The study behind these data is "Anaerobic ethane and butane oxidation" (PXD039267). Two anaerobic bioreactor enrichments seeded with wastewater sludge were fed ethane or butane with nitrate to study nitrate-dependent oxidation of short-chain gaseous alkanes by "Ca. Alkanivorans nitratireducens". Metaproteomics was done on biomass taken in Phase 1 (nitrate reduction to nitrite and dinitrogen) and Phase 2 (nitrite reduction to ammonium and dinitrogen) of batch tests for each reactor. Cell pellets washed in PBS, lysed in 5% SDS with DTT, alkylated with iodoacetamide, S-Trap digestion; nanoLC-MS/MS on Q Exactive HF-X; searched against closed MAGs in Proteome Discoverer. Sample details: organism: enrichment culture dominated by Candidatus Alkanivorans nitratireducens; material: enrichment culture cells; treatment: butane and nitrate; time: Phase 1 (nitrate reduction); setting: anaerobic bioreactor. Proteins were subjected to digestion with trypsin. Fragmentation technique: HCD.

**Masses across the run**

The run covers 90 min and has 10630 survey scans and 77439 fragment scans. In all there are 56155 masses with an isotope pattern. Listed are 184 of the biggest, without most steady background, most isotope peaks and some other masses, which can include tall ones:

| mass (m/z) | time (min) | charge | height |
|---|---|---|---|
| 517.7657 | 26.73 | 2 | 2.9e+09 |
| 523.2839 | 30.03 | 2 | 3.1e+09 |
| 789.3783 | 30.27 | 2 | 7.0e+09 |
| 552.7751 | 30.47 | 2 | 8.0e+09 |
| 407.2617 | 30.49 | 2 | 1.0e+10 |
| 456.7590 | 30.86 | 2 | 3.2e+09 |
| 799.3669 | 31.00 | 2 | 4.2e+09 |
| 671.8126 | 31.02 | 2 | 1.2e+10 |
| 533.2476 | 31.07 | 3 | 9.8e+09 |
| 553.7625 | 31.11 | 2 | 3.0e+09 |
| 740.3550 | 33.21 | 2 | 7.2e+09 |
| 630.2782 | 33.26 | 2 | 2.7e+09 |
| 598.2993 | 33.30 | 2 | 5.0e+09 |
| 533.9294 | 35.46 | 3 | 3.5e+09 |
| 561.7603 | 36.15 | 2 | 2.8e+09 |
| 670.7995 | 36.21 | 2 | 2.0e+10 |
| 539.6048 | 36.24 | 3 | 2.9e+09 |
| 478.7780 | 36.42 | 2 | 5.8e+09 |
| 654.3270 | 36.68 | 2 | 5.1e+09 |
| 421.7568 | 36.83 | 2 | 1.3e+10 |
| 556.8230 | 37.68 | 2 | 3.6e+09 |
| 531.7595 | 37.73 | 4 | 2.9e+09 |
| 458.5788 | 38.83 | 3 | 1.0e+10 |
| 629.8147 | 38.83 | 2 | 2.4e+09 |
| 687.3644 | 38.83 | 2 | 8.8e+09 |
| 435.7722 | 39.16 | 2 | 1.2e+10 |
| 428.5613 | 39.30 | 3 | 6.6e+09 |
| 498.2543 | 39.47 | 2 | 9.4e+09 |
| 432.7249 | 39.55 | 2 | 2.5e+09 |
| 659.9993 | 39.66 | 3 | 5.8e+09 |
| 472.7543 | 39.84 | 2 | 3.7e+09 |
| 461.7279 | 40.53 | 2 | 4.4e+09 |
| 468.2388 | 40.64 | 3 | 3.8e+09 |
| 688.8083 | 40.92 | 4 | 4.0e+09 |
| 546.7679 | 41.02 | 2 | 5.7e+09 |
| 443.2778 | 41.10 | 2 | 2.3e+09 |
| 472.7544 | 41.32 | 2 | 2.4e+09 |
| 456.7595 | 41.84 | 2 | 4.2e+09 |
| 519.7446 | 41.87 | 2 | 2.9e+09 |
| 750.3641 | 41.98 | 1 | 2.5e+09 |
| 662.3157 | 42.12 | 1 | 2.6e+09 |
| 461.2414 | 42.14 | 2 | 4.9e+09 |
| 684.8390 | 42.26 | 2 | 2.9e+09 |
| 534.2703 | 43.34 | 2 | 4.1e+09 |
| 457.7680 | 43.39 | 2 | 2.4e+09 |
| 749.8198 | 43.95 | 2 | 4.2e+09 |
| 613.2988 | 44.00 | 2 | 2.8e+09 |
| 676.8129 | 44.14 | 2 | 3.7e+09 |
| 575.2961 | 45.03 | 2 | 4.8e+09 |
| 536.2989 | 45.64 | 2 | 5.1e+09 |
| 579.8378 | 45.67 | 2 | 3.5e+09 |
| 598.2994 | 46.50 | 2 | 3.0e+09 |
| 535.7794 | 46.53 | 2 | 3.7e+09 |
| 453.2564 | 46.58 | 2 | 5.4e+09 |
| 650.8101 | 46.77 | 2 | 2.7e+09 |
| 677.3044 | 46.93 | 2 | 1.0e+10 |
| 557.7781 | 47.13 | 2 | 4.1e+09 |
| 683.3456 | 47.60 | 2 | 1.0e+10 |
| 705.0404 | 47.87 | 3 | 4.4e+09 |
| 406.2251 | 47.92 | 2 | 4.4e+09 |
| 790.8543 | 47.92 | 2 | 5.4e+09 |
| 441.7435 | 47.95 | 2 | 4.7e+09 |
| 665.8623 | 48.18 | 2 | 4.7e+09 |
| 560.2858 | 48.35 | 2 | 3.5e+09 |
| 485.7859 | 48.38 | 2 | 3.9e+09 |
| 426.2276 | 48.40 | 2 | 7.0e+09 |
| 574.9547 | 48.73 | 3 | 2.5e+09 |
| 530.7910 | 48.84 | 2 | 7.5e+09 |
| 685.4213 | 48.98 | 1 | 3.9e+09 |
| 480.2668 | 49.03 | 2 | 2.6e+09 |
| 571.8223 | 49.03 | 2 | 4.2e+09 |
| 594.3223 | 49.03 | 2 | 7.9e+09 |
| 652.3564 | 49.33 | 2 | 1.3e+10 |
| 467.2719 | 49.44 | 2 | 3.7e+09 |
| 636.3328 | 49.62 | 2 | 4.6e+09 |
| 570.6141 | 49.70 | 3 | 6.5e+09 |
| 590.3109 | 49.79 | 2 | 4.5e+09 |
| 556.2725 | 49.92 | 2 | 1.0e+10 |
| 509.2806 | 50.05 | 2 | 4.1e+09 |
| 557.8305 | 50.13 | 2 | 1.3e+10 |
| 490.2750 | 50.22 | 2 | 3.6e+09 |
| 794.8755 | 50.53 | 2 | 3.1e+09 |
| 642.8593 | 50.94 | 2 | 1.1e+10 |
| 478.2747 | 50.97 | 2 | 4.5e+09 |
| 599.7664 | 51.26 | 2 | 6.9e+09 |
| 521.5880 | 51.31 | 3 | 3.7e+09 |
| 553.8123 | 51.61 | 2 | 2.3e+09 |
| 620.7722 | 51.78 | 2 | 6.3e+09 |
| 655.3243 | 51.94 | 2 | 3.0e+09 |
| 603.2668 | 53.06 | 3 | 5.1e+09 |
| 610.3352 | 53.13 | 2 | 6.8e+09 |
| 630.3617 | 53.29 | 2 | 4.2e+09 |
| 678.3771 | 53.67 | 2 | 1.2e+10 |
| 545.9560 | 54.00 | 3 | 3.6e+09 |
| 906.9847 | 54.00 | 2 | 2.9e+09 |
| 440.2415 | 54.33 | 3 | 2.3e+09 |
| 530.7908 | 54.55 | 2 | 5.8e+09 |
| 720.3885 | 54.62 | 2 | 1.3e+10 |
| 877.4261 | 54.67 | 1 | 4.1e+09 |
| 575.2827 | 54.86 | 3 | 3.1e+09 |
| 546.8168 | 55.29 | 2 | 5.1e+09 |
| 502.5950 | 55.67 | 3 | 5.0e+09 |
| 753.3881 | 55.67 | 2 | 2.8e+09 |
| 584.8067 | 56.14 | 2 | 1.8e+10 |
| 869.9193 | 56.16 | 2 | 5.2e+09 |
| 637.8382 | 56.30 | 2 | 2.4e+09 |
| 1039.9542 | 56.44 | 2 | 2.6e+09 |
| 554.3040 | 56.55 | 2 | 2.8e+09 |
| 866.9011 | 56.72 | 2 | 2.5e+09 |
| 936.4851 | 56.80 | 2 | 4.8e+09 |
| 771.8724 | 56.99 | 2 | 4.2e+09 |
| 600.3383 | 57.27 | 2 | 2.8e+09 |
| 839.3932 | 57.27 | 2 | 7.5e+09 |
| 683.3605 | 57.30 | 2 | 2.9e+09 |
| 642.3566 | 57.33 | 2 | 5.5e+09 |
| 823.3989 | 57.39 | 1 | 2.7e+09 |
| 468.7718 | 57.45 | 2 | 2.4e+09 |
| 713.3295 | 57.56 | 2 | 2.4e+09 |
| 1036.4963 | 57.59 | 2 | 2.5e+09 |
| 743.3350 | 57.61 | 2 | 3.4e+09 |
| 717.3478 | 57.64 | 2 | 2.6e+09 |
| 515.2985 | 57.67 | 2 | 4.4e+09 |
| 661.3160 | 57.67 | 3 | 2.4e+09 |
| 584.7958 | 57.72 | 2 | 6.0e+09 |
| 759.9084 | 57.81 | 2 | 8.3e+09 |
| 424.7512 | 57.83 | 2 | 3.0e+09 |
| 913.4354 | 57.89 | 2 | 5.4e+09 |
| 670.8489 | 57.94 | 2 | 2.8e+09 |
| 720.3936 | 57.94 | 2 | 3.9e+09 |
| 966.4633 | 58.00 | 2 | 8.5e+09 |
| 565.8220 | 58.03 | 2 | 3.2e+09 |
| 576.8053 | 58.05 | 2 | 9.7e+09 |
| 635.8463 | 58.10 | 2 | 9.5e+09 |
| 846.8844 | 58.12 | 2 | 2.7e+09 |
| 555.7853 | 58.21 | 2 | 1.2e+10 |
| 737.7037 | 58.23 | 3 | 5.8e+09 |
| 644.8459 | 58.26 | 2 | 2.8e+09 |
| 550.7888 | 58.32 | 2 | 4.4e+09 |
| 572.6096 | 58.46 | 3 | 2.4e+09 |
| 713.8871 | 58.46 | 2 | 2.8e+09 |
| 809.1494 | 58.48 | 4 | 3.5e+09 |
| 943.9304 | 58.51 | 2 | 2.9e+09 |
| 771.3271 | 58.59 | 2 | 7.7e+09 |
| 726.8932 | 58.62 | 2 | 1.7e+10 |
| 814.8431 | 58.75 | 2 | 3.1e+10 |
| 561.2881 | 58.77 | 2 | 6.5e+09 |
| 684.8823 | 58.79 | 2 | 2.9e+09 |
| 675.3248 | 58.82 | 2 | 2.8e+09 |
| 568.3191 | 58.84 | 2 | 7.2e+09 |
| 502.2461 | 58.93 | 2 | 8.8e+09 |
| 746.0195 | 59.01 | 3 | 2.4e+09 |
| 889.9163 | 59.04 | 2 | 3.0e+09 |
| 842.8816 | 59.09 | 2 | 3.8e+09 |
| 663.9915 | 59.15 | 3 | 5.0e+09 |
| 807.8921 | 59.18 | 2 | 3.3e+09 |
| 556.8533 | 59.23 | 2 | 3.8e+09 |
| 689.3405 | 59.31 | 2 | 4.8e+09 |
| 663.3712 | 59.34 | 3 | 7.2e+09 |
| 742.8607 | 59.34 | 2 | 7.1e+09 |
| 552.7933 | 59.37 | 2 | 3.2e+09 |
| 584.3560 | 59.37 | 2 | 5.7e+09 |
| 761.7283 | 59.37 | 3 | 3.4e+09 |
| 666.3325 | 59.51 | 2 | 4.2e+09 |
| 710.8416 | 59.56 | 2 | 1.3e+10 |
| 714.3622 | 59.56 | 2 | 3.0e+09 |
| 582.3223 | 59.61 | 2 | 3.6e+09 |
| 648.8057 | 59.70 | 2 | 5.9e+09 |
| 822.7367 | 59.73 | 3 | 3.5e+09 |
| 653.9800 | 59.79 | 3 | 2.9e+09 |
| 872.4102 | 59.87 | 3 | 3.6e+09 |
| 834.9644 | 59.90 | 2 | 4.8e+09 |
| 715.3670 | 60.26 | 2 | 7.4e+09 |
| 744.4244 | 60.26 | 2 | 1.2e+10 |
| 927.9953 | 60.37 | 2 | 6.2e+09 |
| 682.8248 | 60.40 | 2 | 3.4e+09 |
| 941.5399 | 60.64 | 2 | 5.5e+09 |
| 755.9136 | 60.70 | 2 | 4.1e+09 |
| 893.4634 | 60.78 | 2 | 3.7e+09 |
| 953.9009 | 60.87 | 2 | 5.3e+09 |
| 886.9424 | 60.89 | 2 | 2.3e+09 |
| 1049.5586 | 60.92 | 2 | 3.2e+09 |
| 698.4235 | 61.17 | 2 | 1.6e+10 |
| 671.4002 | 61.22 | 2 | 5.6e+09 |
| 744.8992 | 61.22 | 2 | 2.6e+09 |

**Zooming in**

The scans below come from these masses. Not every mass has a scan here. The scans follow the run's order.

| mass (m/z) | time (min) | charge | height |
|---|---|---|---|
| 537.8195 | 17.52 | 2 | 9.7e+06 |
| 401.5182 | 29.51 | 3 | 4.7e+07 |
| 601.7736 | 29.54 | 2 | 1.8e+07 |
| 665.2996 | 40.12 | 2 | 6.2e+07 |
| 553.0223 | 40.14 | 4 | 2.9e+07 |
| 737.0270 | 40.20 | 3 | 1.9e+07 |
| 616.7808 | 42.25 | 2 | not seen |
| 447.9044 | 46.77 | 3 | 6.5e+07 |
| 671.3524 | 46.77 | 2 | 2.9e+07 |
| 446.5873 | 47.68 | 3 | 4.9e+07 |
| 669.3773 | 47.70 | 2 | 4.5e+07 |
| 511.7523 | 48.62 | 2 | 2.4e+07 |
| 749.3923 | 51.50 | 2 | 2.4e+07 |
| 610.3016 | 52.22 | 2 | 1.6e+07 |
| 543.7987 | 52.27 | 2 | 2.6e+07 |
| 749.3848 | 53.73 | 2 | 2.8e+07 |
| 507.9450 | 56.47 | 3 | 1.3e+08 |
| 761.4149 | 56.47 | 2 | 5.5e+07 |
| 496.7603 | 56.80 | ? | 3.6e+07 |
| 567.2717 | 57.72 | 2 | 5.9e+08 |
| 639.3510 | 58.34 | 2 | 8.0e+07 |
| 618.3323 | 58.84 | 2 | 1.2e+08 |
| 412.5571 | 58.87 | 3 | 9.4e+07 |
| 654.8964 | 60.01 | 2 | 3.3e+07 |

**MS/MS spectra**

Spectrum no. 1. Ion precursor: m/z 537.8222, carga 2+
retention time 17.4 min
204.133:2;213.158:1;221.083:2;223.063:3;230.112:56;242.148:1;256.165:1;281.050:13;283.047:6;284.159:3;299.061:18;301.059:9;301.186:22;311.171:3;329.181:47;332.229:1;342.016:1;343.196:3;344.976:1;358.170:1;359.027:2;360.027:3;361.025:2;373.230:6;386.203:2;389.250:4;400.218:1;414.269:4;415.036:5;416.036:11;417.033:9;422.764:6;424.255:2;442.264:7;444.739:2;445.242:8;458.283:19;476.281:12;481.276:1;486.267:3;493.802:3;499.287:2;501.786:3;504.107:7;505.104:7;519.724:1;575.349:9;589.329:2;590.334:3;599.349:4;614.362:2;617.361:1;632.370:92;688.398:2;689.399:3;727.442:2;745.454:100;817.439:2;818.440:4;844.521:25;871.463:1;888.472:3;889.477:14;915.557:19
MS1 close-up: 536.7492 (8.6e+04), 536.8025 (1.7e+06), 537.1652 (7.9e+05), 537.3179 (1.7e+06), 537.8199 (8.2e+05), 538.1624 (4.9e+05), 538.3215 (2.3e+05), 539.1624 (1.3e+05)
Candidate: not identified

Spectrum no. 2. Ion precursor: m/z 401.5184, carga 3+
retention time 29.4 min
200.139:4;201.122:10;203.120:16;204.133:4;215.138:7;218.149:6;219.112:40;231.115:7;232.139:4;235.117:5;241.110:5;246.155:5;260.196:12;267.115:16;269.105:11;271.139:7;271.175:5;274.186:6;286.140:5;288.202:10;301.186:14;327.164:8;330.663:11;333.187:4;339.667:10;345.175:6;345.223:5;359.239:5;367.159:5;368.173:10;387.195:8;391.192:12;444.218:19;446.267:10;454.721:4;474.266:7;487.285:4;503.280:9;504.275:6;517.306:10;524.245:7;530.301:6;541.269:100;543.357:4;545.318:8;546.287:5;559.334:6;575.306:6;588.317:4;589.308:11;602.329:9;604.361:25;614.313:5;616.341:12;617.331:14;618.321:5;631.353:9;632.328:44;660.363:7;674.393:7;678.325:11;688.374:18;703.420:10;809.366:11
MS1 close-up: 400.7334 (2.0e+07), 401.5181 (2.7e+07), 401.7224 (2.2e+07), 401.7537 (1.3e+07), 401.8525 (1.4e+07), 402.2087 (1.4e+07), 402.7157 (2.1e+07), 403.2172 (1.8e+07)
Candidate: YMVMHPGPDR
Match confidence: 99%
Other possibilities: none
Matched peaks: a2 267.12, y5++ 271.14, y6-H2O++ 330.66, y6++ 339.67, PGPD internal 367.16, VMH internal 368.17, y3 387.20, y4 444.22, y8++ 454.72, y5-NH3 524.25, y5 541.27, y6 678.33, y7 809.37

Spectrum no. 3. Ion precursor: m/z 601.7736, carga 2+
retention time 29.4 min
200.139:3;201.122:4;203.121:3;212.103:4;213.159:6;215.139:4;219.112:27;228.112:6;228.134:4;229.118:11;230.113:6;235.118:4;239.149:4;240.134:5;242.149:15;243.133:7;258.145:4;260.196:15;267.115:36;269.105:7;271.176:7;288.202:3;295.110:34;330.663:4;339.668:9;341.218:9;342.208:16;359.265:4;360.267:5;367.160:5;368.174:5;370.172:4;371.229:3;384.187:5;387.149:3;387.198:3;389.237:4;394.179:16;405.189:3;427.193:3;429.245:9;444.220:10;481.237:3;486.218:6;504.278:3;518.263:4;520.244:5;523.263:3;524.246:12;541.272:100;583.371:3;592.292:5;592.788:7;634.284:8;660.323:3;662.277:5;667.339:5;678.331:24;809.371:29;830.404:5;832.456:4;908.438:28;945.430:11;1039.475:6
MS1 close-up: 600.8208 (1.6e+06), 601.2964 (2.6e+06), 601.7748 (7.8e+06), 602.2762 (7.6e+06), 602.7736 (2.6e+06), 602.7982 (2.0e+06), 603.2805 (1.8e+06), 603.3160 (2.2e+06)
The same neutral mass as scan 2, in a different charge state and at about the same time. Shared peaks include scan 2's y3, y4, y5, y6, y6++ and y7.
Candidate: YMVMHPGPDR
Match confidence: 99%
Other possibilities: none
Matched peaks: HP internal 235.12, a2 267.12, MH internal 269.11, b2 295.11, y6-H2O++ 330.66, y6++ 339.67, PGPD internal 367.16, VMH internal 368.17, y3-NH3 370.17, y3 387.20, b3 394.18, y7++ 405.19, y4-NH3 427.19, y4 444.22, y9++ 520.24, y5-H2O 523.26, y5-NH3 524.25, y5 541.27, a5 634.28, y6-H2O 660.32, b5 662.28, y6 678.33, y7 809.37, y8 908.44, y9 1039.48

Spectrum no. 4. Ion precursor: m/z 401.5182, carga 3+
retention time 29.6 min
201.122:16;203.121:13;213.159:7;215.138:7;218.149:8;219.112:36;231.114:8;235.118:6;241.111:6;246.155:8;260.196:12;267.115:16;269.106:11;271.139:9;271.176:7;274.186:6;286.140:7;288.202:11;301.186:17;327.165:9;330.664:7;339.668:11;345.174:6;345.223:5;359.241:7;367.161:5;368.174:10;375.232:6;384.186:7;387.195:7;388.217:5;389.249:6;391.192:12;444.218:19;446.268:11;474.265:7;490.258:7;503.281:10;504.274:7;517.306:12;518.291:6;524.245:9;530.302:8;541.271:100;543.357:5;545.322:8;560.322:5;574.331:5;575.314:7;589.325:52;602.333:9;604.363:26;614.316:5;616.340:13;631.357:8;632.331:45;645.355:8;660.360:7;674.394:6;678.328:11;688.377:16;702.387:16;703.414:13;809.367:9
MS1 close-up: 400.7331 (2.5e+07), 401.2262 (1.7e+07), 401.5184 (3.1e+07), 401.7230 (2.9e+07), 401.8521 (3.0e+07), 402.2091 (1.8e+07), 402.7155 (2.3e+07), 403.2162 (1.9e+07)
The same neutral mass as scan 3, at another charge and at about the same time. Shared peaks include that scan's y3, y4, y5, y6, y6++ and y7.
Candidate: YMVMHPGPDR
Match confidence: 98%
Other possibilities: none
Matched peaks: a2 267.12, y5++ 271.14, y6-H2O++ 330.66, y6++ 339.67, PGPD internal 367.16, VMH internal 368.17, y3 387.20, y4 444.22, y5-NH3 524.25, y5 541.27, y6 678.33, y7 809.37

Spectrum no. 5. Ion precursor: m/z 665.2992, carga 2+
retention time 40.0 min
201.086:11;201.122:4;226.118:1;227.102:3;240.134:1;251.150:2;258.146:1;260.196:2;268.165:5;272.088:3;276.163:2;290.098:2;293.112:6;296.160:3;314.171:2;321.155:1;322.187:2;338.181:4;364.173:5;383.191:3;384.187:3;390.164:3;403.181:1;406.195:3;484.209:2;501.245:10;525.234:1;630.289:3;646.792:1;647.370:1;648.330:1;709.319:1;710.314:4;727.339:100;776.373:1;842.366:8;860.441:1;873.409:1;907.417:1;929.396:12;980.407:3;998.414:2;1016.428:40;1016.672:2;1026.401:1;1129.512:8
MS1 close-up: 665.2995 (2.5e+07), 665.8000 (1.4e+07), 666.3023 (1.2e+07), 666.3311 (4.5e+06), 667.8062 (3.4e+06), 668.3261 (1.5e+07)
Candidate: EAISSDPEYYR
Match confidence: 99%
Other possibilities: none
Matched peaks: b2 201.09, IS internal 201.12, PE internal 227.10, SSD-H2O internal 272.09, SSD internal 290.10, EY internal 293.11, b3-H2O 296.16, b3 314.17, y2-NH3 321.16, y2 338.18, y5++ 364.17, b4-H2O 383.19, PEY internal 390.16, ISSD internal 403.18, y3 501.25, y4 630.29, y5-NH3 710.31, y5 727.34, y6 842.37, y7 929.40, y8-H2O 998.41, y8 1016.43, y9 1129.51

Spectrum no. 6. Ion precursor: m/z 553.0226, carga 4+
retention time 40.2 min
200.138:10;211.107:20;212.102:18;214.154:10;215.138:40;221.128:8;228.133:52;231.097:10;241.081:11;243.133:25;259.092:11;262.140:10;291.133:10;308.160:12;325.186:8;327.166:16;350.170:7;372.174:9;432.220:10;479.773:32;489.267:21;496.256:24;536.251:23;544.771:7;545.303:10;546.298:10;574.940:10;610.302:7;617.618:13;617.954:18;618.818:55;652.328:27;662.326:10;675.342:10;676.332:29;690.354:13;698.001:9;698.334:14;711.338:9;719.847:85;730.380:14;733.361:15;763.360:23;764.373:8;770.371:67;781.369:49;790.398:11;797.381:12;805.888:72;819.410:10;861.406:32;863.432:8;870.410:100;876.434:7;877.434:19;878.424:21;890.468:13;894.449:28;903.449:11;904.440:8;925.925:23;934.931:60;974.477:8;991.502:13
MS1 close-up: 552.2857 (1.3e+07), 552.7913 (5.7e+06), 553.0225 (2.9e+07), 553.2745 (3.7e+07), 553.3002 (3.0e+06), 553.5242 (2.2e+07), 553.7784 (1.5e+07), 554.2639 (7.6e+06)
Candidate: VQIEEATSDYDREKLQER
Match confidence: 99%
Other possibilities: none
Matched peaks: a2 200.14, b2-NH3 211.11, IE-CO internal 215.14, b2 228.13, EE-CO internal 231.10, EE-H2O internal 241.08, IE internal 243.13, EE internal 259.09, IEE internal 372.17, y3 432.22, y7++ 479.77, y4 545.30, y9-NH3++ 610.30, y9++ 618.82, b6-H2O 652.33, y10++ 676.33, y11-NH3++ 711.34, y11++ 719.85, y12++ 770.37, y13-NH3++ 797.38, y13++ 805.89, y14-H2O++ 861.41, y14++ 870.41, y15-H2O++ 925.93, y15++ 934.93

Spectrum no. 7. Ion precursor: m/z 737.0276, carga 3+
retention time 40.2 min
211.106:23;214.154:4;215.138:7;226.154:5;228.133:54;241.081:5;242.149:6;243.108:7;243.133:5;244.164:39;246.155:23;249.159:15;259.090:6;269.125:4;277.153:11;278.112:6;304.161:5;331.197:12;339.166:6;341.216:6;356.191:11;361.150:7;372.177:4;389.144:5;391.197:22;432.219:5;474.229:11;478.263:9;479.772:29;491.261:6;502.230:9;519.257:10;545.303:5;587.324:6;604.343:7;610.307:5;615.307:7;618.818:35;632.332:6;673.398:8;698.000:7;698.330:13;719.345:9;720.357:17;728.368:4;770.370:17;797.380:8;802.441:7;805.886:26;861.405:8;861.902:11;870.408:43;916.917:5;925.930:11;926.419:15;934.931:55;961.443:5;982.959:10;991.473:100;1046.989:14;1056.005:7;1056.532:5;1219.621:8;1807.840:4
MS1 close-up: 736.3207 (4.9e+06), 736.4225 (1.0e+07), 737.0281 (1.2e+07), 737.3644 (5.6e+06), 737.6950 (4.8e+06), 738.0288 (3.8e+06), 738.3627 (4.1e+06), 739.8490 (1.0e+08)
The same neutral mass as scan 6, in a different charge state and at about the same time. The peaks in common include that scan's y3, y4, y7++, y9++, y12++, y13++, y14++ and y15++.
Candidate: VQIEEATSDYDREKLQER
Match confidence: 99%
Other possibilities: none
Matched peaks: b2-NH3 211.11, QI-CO internal 214.15, IE-CO internal 215.14, b2 228.13, EE-H2O internal 241.08, QI internal 242.15, IE internal 243.13, EE internal 259.09, y2 304.16, b3 341.22, IEE internal 372.18, y3 432.22, y7++ 479.77, y4 545.30, y9-NH3++ 610.31, y9++ 618.82, y5 673.40, y12++ 770.37, y13-NH3++ 797.38, y6 802.44, y13++ 805.89, y14-H2O++ 861.41, y14-NH3++ 861.90, y14++ 870.41, y15-H2O++ 925.93, y15-NH3++ 926.42, y15++ 934.93, y16-NH3++ 982.96, y16++ 991.47, y17-NH3++ 1046.99, y8-NH3 1056.53

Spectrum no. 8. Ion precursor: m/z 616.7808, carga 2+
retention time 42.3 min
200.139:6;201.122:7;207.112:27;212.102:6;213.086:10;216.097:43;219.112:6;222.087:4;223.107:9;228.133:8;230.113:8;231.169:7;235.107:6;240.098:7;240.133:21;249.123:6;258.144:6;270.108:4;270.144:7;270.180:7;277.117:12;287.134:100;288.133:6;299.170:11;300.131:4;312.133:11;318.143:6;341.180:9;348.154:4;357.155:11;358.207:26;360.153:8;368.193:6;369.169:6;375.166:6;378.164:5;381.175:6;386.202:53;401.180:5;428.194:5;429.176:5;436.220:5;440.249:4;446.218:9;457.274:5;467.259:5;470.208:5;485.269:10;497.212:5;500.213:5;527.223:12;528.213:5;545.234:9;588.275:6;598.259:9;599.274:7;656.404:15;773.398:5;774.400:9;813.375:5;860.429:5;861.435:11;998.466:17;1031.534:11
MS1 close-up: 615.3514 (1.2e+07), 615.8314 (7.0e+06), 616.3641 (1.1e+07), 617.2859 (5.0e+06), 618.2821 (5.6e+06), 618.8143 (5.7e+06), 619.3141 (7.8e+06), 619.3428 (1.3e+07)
Candidate: AYGGAYDVMASK
Match confidence: 45%
Other possibilities: none
Matched peaks: a2 207.11, b2 235.11, y4 436.22, y7 813.38, y10 998.47

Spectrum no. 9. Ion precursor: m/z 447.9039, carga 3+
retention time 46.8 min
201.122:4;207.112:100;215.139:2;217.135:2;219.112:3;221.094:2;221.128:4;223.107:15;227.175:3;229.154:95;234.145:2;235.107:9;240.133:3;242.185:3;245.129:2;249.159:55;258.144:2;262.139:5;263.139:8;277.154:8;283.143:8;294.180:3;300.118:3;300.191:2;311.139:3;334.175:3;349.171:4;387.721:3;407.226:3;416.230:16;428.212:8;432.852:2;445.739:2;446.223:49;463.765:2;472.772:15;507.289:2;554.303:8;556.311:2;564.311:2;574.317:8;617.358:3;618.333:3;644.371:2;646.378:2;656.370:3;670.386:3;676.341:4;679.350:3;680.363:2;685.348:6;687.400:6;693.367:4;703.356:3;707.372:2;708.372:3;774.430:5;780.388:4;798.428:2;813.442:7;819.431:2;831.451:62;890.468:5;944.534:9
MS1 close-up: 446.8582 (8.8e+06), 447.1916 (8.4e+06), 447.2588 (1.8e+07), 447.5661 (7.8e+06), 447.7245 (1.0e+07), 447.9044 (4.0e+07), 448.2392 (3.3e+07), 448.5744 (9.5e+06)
Candidate: SFYIGSLKPSDK
Match confidence: 99%
Other possibilities: none
Matched peaks: SL internal 201.12, a2 207.11, b2 235.11, IGS-H2O internal 240.13, LK internal 242.19, YI-CO internal 249.16, IGS internal 258.14, y2 262.14, YI internal 277.15, FY-CO internal 283.14, PSD internal 300.12, FY internal 311.14, YIG internal 334.18, y3 349.17, y7++ 387.72, y8-H2O++ 407.23, y8++ 416.23, y4-H2O 428.21, y4 446.22, y9-H2O++ 463.77, y9++ 472.77, y10++ 554.30, y5-H2O 556.31, y5 574.32, y6 687.40, y7 774.43, y8-H2O 813.44, y8 831.45, y9 944.53

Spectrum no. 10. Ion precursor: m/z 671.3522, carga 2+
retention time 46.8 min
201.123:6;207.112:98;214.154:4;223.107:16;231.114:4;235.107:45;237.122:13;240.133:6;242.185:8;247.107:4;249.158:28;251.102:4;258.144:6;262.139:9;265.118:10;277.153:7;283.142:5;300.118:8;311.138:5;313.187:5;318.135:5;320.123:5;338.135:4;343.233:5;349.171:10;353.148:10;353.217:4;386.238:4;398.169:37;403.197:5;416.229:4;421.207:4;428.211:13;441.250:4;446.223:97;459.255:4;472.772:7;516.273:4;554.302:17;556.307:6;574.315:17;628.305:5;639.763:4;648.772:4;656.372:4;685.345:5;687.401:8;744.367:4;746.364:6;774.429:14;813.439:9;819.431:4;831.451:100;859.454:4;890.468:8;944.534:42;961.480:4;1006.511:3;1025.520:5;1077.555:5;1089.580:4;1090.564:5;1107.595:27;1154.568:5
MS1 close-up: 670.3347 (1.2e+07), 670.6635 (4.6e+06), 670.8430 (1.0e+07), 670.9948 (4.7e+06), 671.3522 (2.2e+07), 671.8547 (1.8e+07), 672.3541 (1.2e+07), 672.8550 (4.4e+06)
The same neutral mass as scan 9, in a different charge state and at about the same time. Shared peaks include scan 9's y5, y6, y7, y8, y8++, y9, y9++ and y10++.
Candidate: SFYIGSLKPSDK
Match confidence: 99%
Other possibilities: none
Matched peaks: SL internal 201.12, a2 207.11, b2 235.11, IGS-H2O internal 240.13, LK internal 242.19, YI-CO internal 249.16, IGS internal 258.14, y2 262.14, YI internal 277.15, FY-CO internal 283.14, PSD internal 300.12, FY internal 311.14, KPS internal 313.19, y3 349.17, GSLK internal 386.24, b3 398.17, y8++ 416.23, YIGS internal 421.21, y4-H2O 428.21, y4 446.22, y9++ 472.77, y10++ 554.30, y5-H2O 556.31, y5 574.32, y6 687.40, y7 774.43, y8-H2O 813.44, y8 831.45, y9 944.53, y10-H2O 1089.58, y10-NH3 1090.56, y10 1107.60

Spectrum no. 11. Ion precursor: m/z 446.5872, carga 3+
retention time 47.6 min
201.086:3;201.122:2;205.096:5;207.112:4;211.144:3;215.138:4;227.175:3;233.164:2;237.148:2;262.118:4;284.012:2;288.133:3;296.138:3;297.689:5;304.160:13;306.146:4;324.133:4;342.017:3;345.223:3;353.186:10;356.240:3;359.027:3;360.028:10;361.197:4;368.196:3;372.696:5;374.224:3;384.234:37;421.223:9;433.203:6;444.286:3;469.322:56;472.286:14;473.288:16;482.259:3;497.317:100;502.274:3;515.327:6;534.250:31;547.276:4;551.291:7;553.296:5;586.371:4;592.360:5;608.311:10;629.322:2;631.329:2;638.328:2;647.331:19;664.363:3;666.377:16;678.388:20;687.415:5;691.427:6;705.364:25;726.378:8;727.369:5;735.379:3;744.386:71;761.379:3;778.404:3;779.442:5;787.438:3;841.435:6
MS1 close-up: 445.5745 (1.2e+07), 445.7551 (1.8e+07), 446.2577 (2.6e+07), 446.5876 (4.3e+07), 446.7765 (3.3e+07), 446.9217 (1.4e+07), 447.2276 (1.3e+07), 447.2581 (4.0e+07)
Candidate: RLNLPPLTEER
Match confidence: 99%
Other possibilities: none
Matched peaks: LP internal 211.14, LT internal 215.14, b5++ 297.69, y2 304.16, a3 356.24, y6++ 372.70, b3 384.23, y7++ 421.22, y3 433.20, a4 469.32, b4 497.32, y4 534.25, y5-H2O 629.32, y5 647.33, b6 691.43, y6-H2O 726.38, y6 744.39, y7 841.44

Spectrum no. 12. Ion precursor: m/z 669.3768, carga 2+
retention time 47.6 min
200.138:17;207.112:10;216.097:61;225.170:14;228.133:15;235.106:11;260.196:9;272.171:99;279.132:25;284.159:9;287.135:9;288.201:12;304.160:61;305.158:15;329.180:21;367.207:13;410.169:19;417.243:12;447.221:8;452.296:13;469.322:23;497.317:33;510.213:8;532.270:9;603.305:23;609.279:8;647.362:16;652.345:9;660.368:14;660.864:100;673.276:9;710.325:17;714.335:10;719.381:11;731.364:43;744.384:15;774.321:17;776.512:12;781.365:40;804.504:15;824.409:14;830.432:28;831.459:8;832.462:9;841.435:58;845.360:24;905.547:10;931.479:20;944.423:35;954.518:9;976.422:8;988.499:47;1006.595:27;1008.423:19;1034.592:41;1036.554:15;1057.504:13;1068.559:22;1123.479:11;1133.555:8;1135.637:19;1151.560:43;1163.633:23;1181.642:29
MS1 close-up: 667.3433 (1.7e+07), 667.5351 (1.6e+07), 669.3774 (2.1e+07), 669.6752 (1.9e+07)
Same neutral mass as scan 11, in a different charge state and at about the same time. Recurring here: scan 11's b4, y2, y6 and y7.
Candidate: RLNLPPLTEER
Match confidence: 99%
Other possibilities: none
Matched peaks: y2-NH3 287.14, y2 304.16, b3-NH3 367.21, a4 469.32, b4 497.32, p-H2O++ 660.37, p-NH3++ 660.86, y6 744.38, a7 776.51, b7 804.50, y7-NH3 824.41, y7 841.44, b8 905.55, y8 954.52, a9 1006.60, b9 1034.59, y9 1068.56, a10 1135.64, b10 1163.63, y10 1181.64

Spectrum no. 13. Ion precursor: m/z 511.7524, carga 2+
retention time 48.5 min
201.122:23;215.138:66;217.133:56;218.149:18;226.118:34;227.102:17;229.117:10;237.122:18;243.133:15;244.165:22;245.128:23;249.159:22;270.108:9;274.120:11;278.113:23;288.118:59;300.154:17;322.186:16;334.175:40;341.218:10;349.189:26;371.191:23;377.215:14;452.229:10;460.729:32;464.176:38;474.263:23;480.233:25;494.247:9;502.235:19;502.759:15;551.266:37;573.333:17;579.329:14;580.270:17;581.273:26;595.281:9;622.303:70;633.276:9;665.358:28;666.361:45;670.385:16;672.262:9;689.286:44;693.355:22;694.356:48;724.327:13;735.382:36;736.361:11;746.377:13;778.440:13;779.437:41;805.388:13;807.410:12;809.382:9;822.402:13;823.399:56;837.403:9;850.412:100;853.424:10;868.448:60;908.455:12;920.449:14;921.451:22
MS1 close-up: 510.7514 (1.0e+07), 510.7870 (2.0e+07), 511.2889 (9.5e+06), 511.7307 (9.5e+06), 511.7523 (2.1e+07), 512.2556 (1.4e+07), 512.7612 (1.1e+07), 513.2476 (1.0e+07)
Candidate: TADLAAMMAK
Match confidence: 99%
Other possibilities: none
Matched peaks: y2-NH3 201.12, y2 218.15, b3-H2O 270.11, AAM internal 274.12, b3 288.12, ADL internal 300.15, y3 349.19, ADLA internal 371.19, y4 480.23, y5 551.27, y6 622.30, y7 735.38, y8 850.41, y9 921.45

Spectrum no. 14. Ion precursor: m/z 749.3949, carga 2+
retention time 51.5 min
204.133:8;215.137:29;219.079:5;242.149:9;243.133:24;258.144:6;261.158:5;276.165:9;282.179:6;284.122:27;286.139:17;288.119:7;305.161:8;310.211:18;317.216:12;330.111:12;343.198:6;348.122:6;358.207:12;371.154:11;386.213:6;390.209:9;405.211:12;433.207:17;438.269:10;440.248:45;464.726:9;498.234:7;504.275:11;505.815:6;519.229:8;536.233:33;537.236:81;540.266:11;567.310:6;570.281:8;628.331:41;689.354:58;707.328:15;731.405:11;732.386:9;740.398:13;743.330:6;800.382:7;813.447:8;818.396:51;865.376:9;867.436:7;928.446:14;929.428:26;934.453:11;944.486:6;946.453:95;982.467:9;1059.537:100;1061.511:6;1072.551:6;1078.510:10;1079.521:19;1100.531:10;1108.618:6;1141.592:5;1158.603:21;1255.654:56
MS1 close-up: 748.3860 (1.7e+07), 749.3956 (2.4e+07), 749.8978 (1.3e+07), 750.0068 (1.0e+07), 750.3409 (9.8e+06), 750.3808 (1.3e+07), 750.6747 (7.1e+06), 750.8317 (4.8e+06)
Candidate: LEPVIQEGQSLER
Match confidence: 99%
Other possibilities: none
Matched peaks: a2 215.14, IQ internal 242.15, b2 243.13, PVI internal 310.21, PVIQ internal 438.27, y8-H2O++ 464.73, y4 504.28, PVIQE internal 567.31, y11++ 628.33, y6 689.35, y7-H2O 800.38, y7 818.40, y8-H2O 928.45, y8-NH3 929.43, y8 946.45, y9 1059.54, y10 1158.60, y11 1255.65

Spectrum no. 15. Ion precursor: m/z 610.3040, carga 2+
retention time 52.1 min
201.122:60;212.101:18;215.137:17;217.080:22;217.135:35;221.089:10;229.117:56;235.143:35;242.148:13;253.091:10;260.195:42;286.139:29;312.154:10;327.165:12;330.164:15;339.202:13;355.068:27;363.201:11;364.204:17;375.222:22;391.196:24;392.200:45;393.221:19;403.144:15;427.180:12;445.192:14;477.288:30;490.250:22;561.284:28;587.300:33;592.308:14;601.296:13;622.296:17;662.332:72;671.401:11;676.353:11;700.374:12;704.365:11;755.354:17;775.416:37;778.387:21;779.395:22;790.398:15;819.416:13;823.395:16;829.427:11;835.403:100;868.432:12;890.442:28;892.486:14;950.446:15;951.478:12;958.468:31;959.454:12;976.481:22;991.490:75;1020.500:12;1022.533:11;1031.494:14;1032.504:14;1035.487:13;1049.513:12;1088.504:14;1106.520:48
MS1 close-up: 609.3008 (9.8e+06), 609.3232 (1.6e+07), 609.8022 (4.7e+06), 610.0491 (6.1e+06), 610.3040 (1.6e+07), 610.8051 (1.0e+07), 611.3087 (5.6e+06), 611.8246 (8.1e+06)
Candidate: LDTDLSAEDLK
Match confidence: 98%
Other possibilities: none
Matched peaks: a2 201.12, b2 229.12, y2 260.20, b3-H2O 312.15, b3 330.16, y3 375.22, SAED internal 403.14, b4-H2O 427.18, b4 445.19, p-H2O++ 601.30, y6 662.33, y7 775.42, y8 890.44, y9 991.49, y10-H2O 1088.50, y10 1106.52

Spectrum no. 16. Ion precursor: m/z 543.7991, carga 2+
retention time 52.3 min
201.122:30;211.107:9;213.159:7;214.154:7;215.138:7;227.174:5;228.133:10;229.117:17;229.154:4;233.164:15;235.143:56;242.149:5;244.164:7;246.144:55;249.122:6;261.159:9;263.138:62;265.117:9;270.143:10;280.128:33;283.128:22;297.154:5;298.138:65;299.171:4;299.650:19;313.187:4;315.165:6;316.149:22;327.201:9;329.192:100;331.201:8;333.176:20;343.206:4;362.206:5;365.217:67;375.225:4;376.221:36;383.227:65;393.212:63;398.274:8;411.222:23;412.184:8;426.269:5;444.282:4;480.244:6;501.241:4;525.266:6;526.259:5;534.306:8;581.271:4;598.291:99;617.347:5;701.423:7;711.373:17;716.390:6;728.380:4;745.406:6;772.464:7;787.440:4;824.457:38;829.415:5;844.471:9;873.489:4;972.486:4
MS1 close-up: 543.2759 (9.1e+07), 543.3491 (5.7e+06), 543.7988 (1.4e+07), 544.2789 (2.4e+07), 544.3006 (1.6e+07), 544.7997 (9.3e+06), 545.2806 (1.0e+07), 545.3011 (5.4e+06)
Candidate: YVLLPGDPGR
Match confidence: 99%
Other possibilities: none
Matched peaks: a2 235.14, b2 263.14, y6++ 299.65, y3 329.19, b3 376.22, y5 501.24, y6-NH3 581.27, y6 598.29, y7 711.37, y8 824.46

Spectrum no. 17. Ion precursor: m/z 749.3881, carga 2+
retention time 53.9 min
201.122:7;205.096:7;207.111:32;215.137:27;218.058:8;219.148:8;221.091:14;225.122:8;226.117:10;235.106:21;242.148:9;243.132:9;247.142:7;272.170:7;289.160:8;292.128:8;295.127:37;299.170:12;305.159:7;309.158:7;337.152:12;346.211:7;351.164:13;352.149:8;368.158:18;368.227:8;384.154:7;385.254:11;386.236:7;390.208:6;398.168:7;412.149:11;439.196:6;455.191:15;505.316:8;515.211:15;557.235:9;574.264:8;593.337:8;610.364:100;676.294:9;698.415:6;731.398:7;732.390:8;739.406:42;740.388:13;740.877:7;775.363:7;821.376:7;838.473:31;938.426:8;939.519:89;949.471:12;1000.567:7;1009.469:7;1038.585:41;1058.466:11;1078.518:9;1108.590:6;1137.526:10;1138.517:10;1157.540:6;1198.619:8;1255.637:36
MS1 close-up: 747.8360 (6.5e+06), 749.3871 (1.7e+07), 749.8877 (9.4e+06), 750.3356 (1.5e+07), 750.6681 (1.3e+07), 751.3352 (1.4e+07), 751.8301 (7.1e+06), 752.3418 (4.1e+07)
Candidate: no peptide assigned

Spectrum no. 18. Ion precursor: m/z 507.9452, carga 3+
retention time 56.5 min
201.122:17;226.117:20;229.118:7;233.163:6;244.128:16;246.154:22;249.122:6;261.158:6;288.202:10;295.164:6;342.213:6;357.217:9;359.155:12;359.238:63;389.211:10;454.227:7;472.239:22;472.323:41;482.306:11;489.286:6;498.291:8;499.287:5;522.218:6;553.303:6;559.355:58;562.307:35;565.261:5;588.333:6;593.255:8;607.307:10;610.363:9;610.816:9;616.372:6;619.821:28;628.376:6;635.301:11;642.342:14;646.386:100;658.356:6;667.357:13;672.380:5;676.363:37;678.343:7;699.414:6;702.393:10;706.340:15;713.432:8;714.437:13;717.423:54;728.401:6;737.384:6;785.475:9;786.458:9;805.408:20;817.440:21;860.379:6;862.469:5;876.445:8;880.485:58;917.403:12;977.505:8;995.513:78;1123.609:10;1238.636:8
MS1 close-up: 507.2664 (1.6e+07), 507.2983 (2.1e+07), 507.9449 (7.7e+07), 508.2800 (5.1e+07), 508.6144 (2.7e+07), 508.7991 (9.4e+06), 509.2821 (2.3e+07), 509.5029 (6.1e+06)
Candidate: AVIDKDYASSLLAR
Match confidence: 99%
Other possibilities: none
Matched peaks: SL internal 201.12, ID internal 229.12, DK internal 244.13, y2 246.15, y3-NH3 342.21, DKD internal 359.16, y3 359.24, IDKD internal 472.24, y4 472.32, DKDY internal 522.22, y10-H2O++ 553.30, y5 559.36, y10++ 562.31, y11-H2O++ 610.82, y11++ 619.82, y6-H2O 628.38, b6 642.34, y6 646.39, y12-H2O++ 667.36, y12++ 676.36, y7-H2O 699.41, y7 717.42, b7 805.41, y8-H2O 862.47, b8 876.45, y8 880.49, y9-H2O 977.51, y9 995.51, y10 1123.61, y11 1238.64

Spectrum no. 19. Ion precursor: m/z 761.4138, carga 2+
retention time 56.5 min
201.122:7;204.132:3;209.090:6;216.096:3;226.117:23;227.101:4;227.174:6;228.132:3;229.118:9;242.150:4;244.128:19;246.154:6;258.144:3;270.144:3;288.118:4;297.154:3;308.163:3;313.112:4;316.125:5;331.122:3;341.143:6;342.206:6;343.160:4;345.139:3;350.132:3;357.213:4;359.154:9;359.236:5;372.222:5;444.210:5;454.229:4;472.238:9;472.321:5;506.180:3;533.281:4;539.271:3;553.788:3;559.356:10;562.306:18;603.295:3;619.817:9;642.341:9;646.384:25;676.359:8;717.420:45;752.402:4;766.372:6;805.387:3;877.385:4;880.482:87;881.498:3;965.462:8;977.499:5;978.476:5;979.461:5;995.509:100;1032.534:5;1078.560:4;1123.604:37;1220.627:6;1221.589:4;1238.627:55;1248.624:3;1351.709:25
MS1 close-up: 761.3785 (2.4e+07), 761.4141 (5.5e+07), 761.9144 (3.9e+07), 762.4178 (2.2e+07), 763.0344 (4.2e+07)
The same neutral mass as scan 18, at another charge and at about the same time. Shared peaks include that scan's y7, y8, y9, y10, y10++, y11, y11++ and y12++.
Candidate: AVIDKDYASSLLAR
Match confidence: 99%
Other possibilities: none
Matched peaks: SL internal 201.12, LL internal 227.17, ID internal 229.12, DK internal 244.13, y2 246.15, DYA internal 350.13, IDK internal 357.21, DKD internal 359.15, y3 359.24, IDKD internal 472.24, y4 472.32, y10-NH3++ 553.79, y5 559.36, y10++ 562.31, y11++ 619.82, b6 642.34, y6 646.38, y12++ 676.36, y7 717.42, p-H2O++ 752.40, y8 880.48, y9-H2O 977.50, y9-NH3 978.48, y9 995.51, y10 1123.60, y11-H2O 1220.63, y11 1238.63, y12 1351.71

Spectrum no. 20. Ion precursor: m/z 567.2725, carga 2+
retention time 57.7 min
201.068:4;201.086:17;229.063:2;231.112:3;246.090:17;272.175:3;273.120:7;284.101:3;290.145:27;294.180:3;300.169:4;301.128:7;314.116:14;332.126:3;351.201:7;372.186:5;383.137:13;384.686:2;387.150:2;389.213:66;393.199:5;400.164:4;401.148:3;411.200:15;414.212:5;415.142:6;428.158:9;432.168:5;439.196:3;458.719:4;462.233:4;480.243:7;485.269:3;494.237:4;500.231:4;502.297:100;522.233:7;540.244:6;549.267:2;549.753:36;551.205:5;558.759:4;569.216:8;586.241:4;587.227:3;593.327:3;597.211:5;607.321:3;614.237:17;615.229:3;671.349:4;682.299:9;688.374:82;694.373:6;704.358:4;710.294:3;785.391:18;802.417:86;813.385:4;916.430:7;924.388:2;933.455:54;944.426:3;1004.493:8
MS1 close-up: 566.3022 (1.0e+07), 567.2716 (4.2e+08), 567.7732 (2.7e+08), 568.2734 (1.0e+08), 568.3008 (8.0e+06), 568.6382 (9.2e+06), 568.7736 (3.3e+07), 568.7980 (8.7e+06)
Candidate: EAMNWLVDR
Match confidence: 99%
Other possibilities: none
Matched peaks: b2 201.09, MN internal 246.09, WL-CO internal 272.18, y2-NH3 273.12, y2 290.15, WL internal 300.17, NW internal 301.13, b3-H2O 314.12, b3 332.13, y3-NH3 372.19, y3 389.21, y6-NH3++ 393.20, NWL internal 414.21, b4-H2O 428.16, MNW internal 432.17, y7-NH3++ 458.72, y4-NH3 485.27, y8-NH3++ 494.24, y4 502.30, p-NH3++ 558.76, b5-H2O 614.24, y5-NH3 671.35, y5 688.37, y6-NH3 785.39, y6 802.42, y7-NH3 916.43, y7 933.46, y8 1004.49

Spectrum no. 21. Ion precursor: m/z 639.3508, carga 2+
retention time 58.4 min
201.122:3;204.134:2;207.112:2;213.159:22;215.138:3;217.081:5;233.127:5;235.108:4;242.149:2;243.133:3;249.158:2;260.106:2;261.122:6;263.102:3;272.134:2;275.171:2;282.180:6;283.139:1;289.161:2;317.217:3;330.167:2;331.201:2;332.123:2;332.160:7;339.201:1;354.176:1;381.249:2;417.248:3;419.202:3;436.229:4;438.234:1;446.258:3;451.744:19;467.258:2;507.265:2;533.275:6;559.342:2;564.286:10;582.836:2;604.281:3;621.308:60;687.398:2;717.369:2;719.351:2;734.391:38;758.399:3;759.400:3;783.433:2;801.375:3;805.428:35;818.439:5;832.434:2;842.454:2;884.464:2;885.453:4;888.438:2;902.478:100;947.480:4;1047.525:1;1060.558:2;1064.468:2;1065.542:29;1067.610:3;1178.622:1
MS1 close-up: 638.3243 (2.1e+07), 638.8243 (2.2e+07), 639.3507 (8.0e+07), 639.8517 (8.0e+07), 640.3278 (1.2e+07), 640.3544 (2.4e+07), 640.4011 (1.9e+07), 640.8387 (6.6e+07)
Candidate: VIYPAIGGAFGGR
Match confidence: 99%
Other possibilities: none
Matched peaks: b2 213.16, YP-CO internal 233.13, AIG internal 242.15, YP internal 261.12, y3-NH3 272.13, PAI internal 282.18, y3 289.16, YPA internal 332.16, PAIG internal 339.20, y4-NH3 419.20, y4 436.23, y10++ 451.74, PAIGGA internal 467.26, y5 507.27, y11++ 533.28, y6 564.29, y7-NH3 604.28, y7 621.31, y8-NH3 717.37, y8 734.39, y9 805.43, y10-NH3 885.45, y10 902.48, y11 1065.54, y12 1178.62

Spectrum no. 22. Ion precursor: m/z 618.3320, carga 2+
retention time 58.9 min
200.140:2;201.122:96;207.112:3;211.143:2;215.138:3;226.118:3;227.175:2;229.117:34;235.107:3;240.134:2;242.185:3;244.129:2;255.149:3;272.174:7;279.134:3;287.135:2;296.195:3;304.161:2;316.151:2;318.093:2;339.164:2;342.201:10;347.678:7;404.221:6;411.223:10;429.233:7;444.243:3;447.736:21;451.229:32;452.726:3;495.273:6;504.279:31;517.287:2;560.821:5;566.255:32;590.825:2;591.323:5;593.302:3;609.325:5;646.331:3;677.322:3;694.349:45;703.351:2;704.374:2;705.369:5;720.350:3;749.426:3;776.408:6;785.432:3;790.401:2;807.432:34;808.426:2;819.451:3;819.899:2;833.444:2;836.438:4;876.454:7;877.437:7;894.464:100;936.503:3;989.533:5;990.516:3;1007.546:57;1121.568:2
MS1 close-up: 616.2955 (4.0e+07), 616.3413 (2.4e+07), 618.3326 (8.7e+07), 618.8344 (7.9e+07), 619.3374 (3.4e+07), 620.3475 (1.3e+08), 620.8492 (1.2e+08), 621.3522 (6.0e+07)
Candidate: DILSLKDFER
Match confidence: 99%
Other possibilities: none
Matched peaks: a2 201.12, IL internal 227.18, b2 229.12, LK internal 242.19, KD internal 244.13, y2-NH3 287.14, y2 304.16, y5-NH3++ 339.16, b3 342.20, y5++ 347.68, y6++ 404.22, b4-H2O 411.22, b4 429.23, SLKD internal 444.24, y7++ 447.74, y3 451.23, y8-H2O++ 495.27, y8++ 504.28, y9++ 560.82, y4 566.26, p-H2O++ 609.33, y5-NH3 677.32, y5 694.35, b7 785.43, y6-NH3 790.40, y6 807.43, y7-H2O 876.45, y7-NH3 877.44, y7 894.46, y8-H2O 989.53, y8-NH3 990.52, y8 1007.55

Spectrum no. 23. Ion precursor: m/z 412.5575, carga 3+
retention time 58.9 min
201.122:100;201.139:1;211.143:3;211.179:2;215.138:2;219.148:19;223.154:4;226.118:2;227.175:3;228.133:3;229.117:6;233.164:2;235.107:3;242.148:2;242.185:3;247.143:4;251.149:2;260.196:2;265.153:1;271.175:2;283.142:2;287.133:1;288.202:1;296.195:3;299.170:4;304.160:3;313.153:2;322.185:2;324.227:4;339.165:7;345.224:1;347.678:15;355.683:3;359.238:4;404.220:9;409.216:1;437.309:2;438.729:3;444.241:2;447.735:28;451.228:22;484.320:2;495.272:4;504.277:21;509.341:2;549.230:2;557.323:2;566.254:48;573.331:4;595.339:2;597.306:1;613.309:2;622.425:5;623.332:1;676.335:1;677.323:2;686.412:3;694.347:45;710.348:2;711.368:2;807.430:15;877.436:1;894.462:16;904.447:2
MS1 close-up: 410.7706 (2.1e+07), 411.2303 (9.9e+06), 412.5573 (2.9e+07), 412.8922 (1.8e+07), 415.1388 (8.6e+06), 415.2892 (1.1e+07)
Same neutral mass as scan 22, in a different charge state and at about the same time. Recurring here: scan 22's y4, y5, y5++, y6, y6++, y7, y7++ and y8++.
Candidate: DILSLKDFER
Match confidence: 99%
Other possibilities: none
Matched peaks: a2 201.12, y3++ 226.12, IL internal 227.18, b2 229.12, LK internal 242.19, y2-NH3 287.13, y2 304.16, y5-NH3++ 339.17, y5++ 347.68, y6++ 404.22, y7-H2O++ 438.73, SLKD internal 444.24, y7++ 447.74, y3 451.23, y8-H2O++ 495.27, y8++ 504.28, y4-NH3 549.23, y4 566.25, y5-H2O 676.34, y5-NH3 677.32, y5 694.35, y6 807.43, y7-NH3 877.44, y7 894.46

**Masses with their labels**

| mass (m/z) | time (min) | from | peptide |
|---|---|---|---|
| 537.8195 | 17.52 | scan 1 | unlabelled |
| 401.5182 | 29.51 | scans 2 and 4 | YMVMHPGPDR |
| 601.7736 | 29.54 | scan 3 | YMVMHPGPDR |
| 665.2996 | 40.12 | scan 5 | EAISSDPEYYR |
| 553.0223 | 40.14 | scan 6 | VQIEEATSDYDREKLQER |
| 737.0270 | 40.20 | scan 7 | VQIEEATSDYDREKLQER |
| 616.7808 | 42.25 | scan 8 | AYGGAYDVMASK (only a guess) |
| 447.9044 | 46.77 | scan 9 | SFYIGSLKPSDK |
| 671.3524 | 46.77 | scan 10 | SFYIGSLKPSDK |
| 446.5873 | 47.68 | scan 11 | RLNLPPLTEER |
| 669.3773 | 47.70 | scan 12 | RLNLPPLTEER |
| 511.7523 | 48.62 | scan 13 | TADLAAMMAK |
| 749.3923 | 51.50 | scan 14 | LEPVIQEGQSLER |
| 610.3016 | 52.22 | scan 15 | LDTDLSAEDLK |
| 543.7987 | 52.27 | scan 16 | YVLLPGDPGR |
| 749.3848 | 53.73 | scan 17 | unlabelled |
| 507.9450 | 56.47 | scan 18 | AVIDKDYASSLLAR |
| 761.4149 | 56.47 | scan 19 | AVIDKDYASSLLAR |
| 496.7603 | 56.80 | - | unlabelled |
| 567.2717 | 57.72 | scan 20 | EAMNWLVDR |
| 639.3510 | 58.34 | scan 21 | VIYPAIGGAFGGR |
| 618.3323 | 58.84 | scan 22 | DILSLKDFER |
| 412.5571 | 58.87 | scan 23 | DILSLKDFER |
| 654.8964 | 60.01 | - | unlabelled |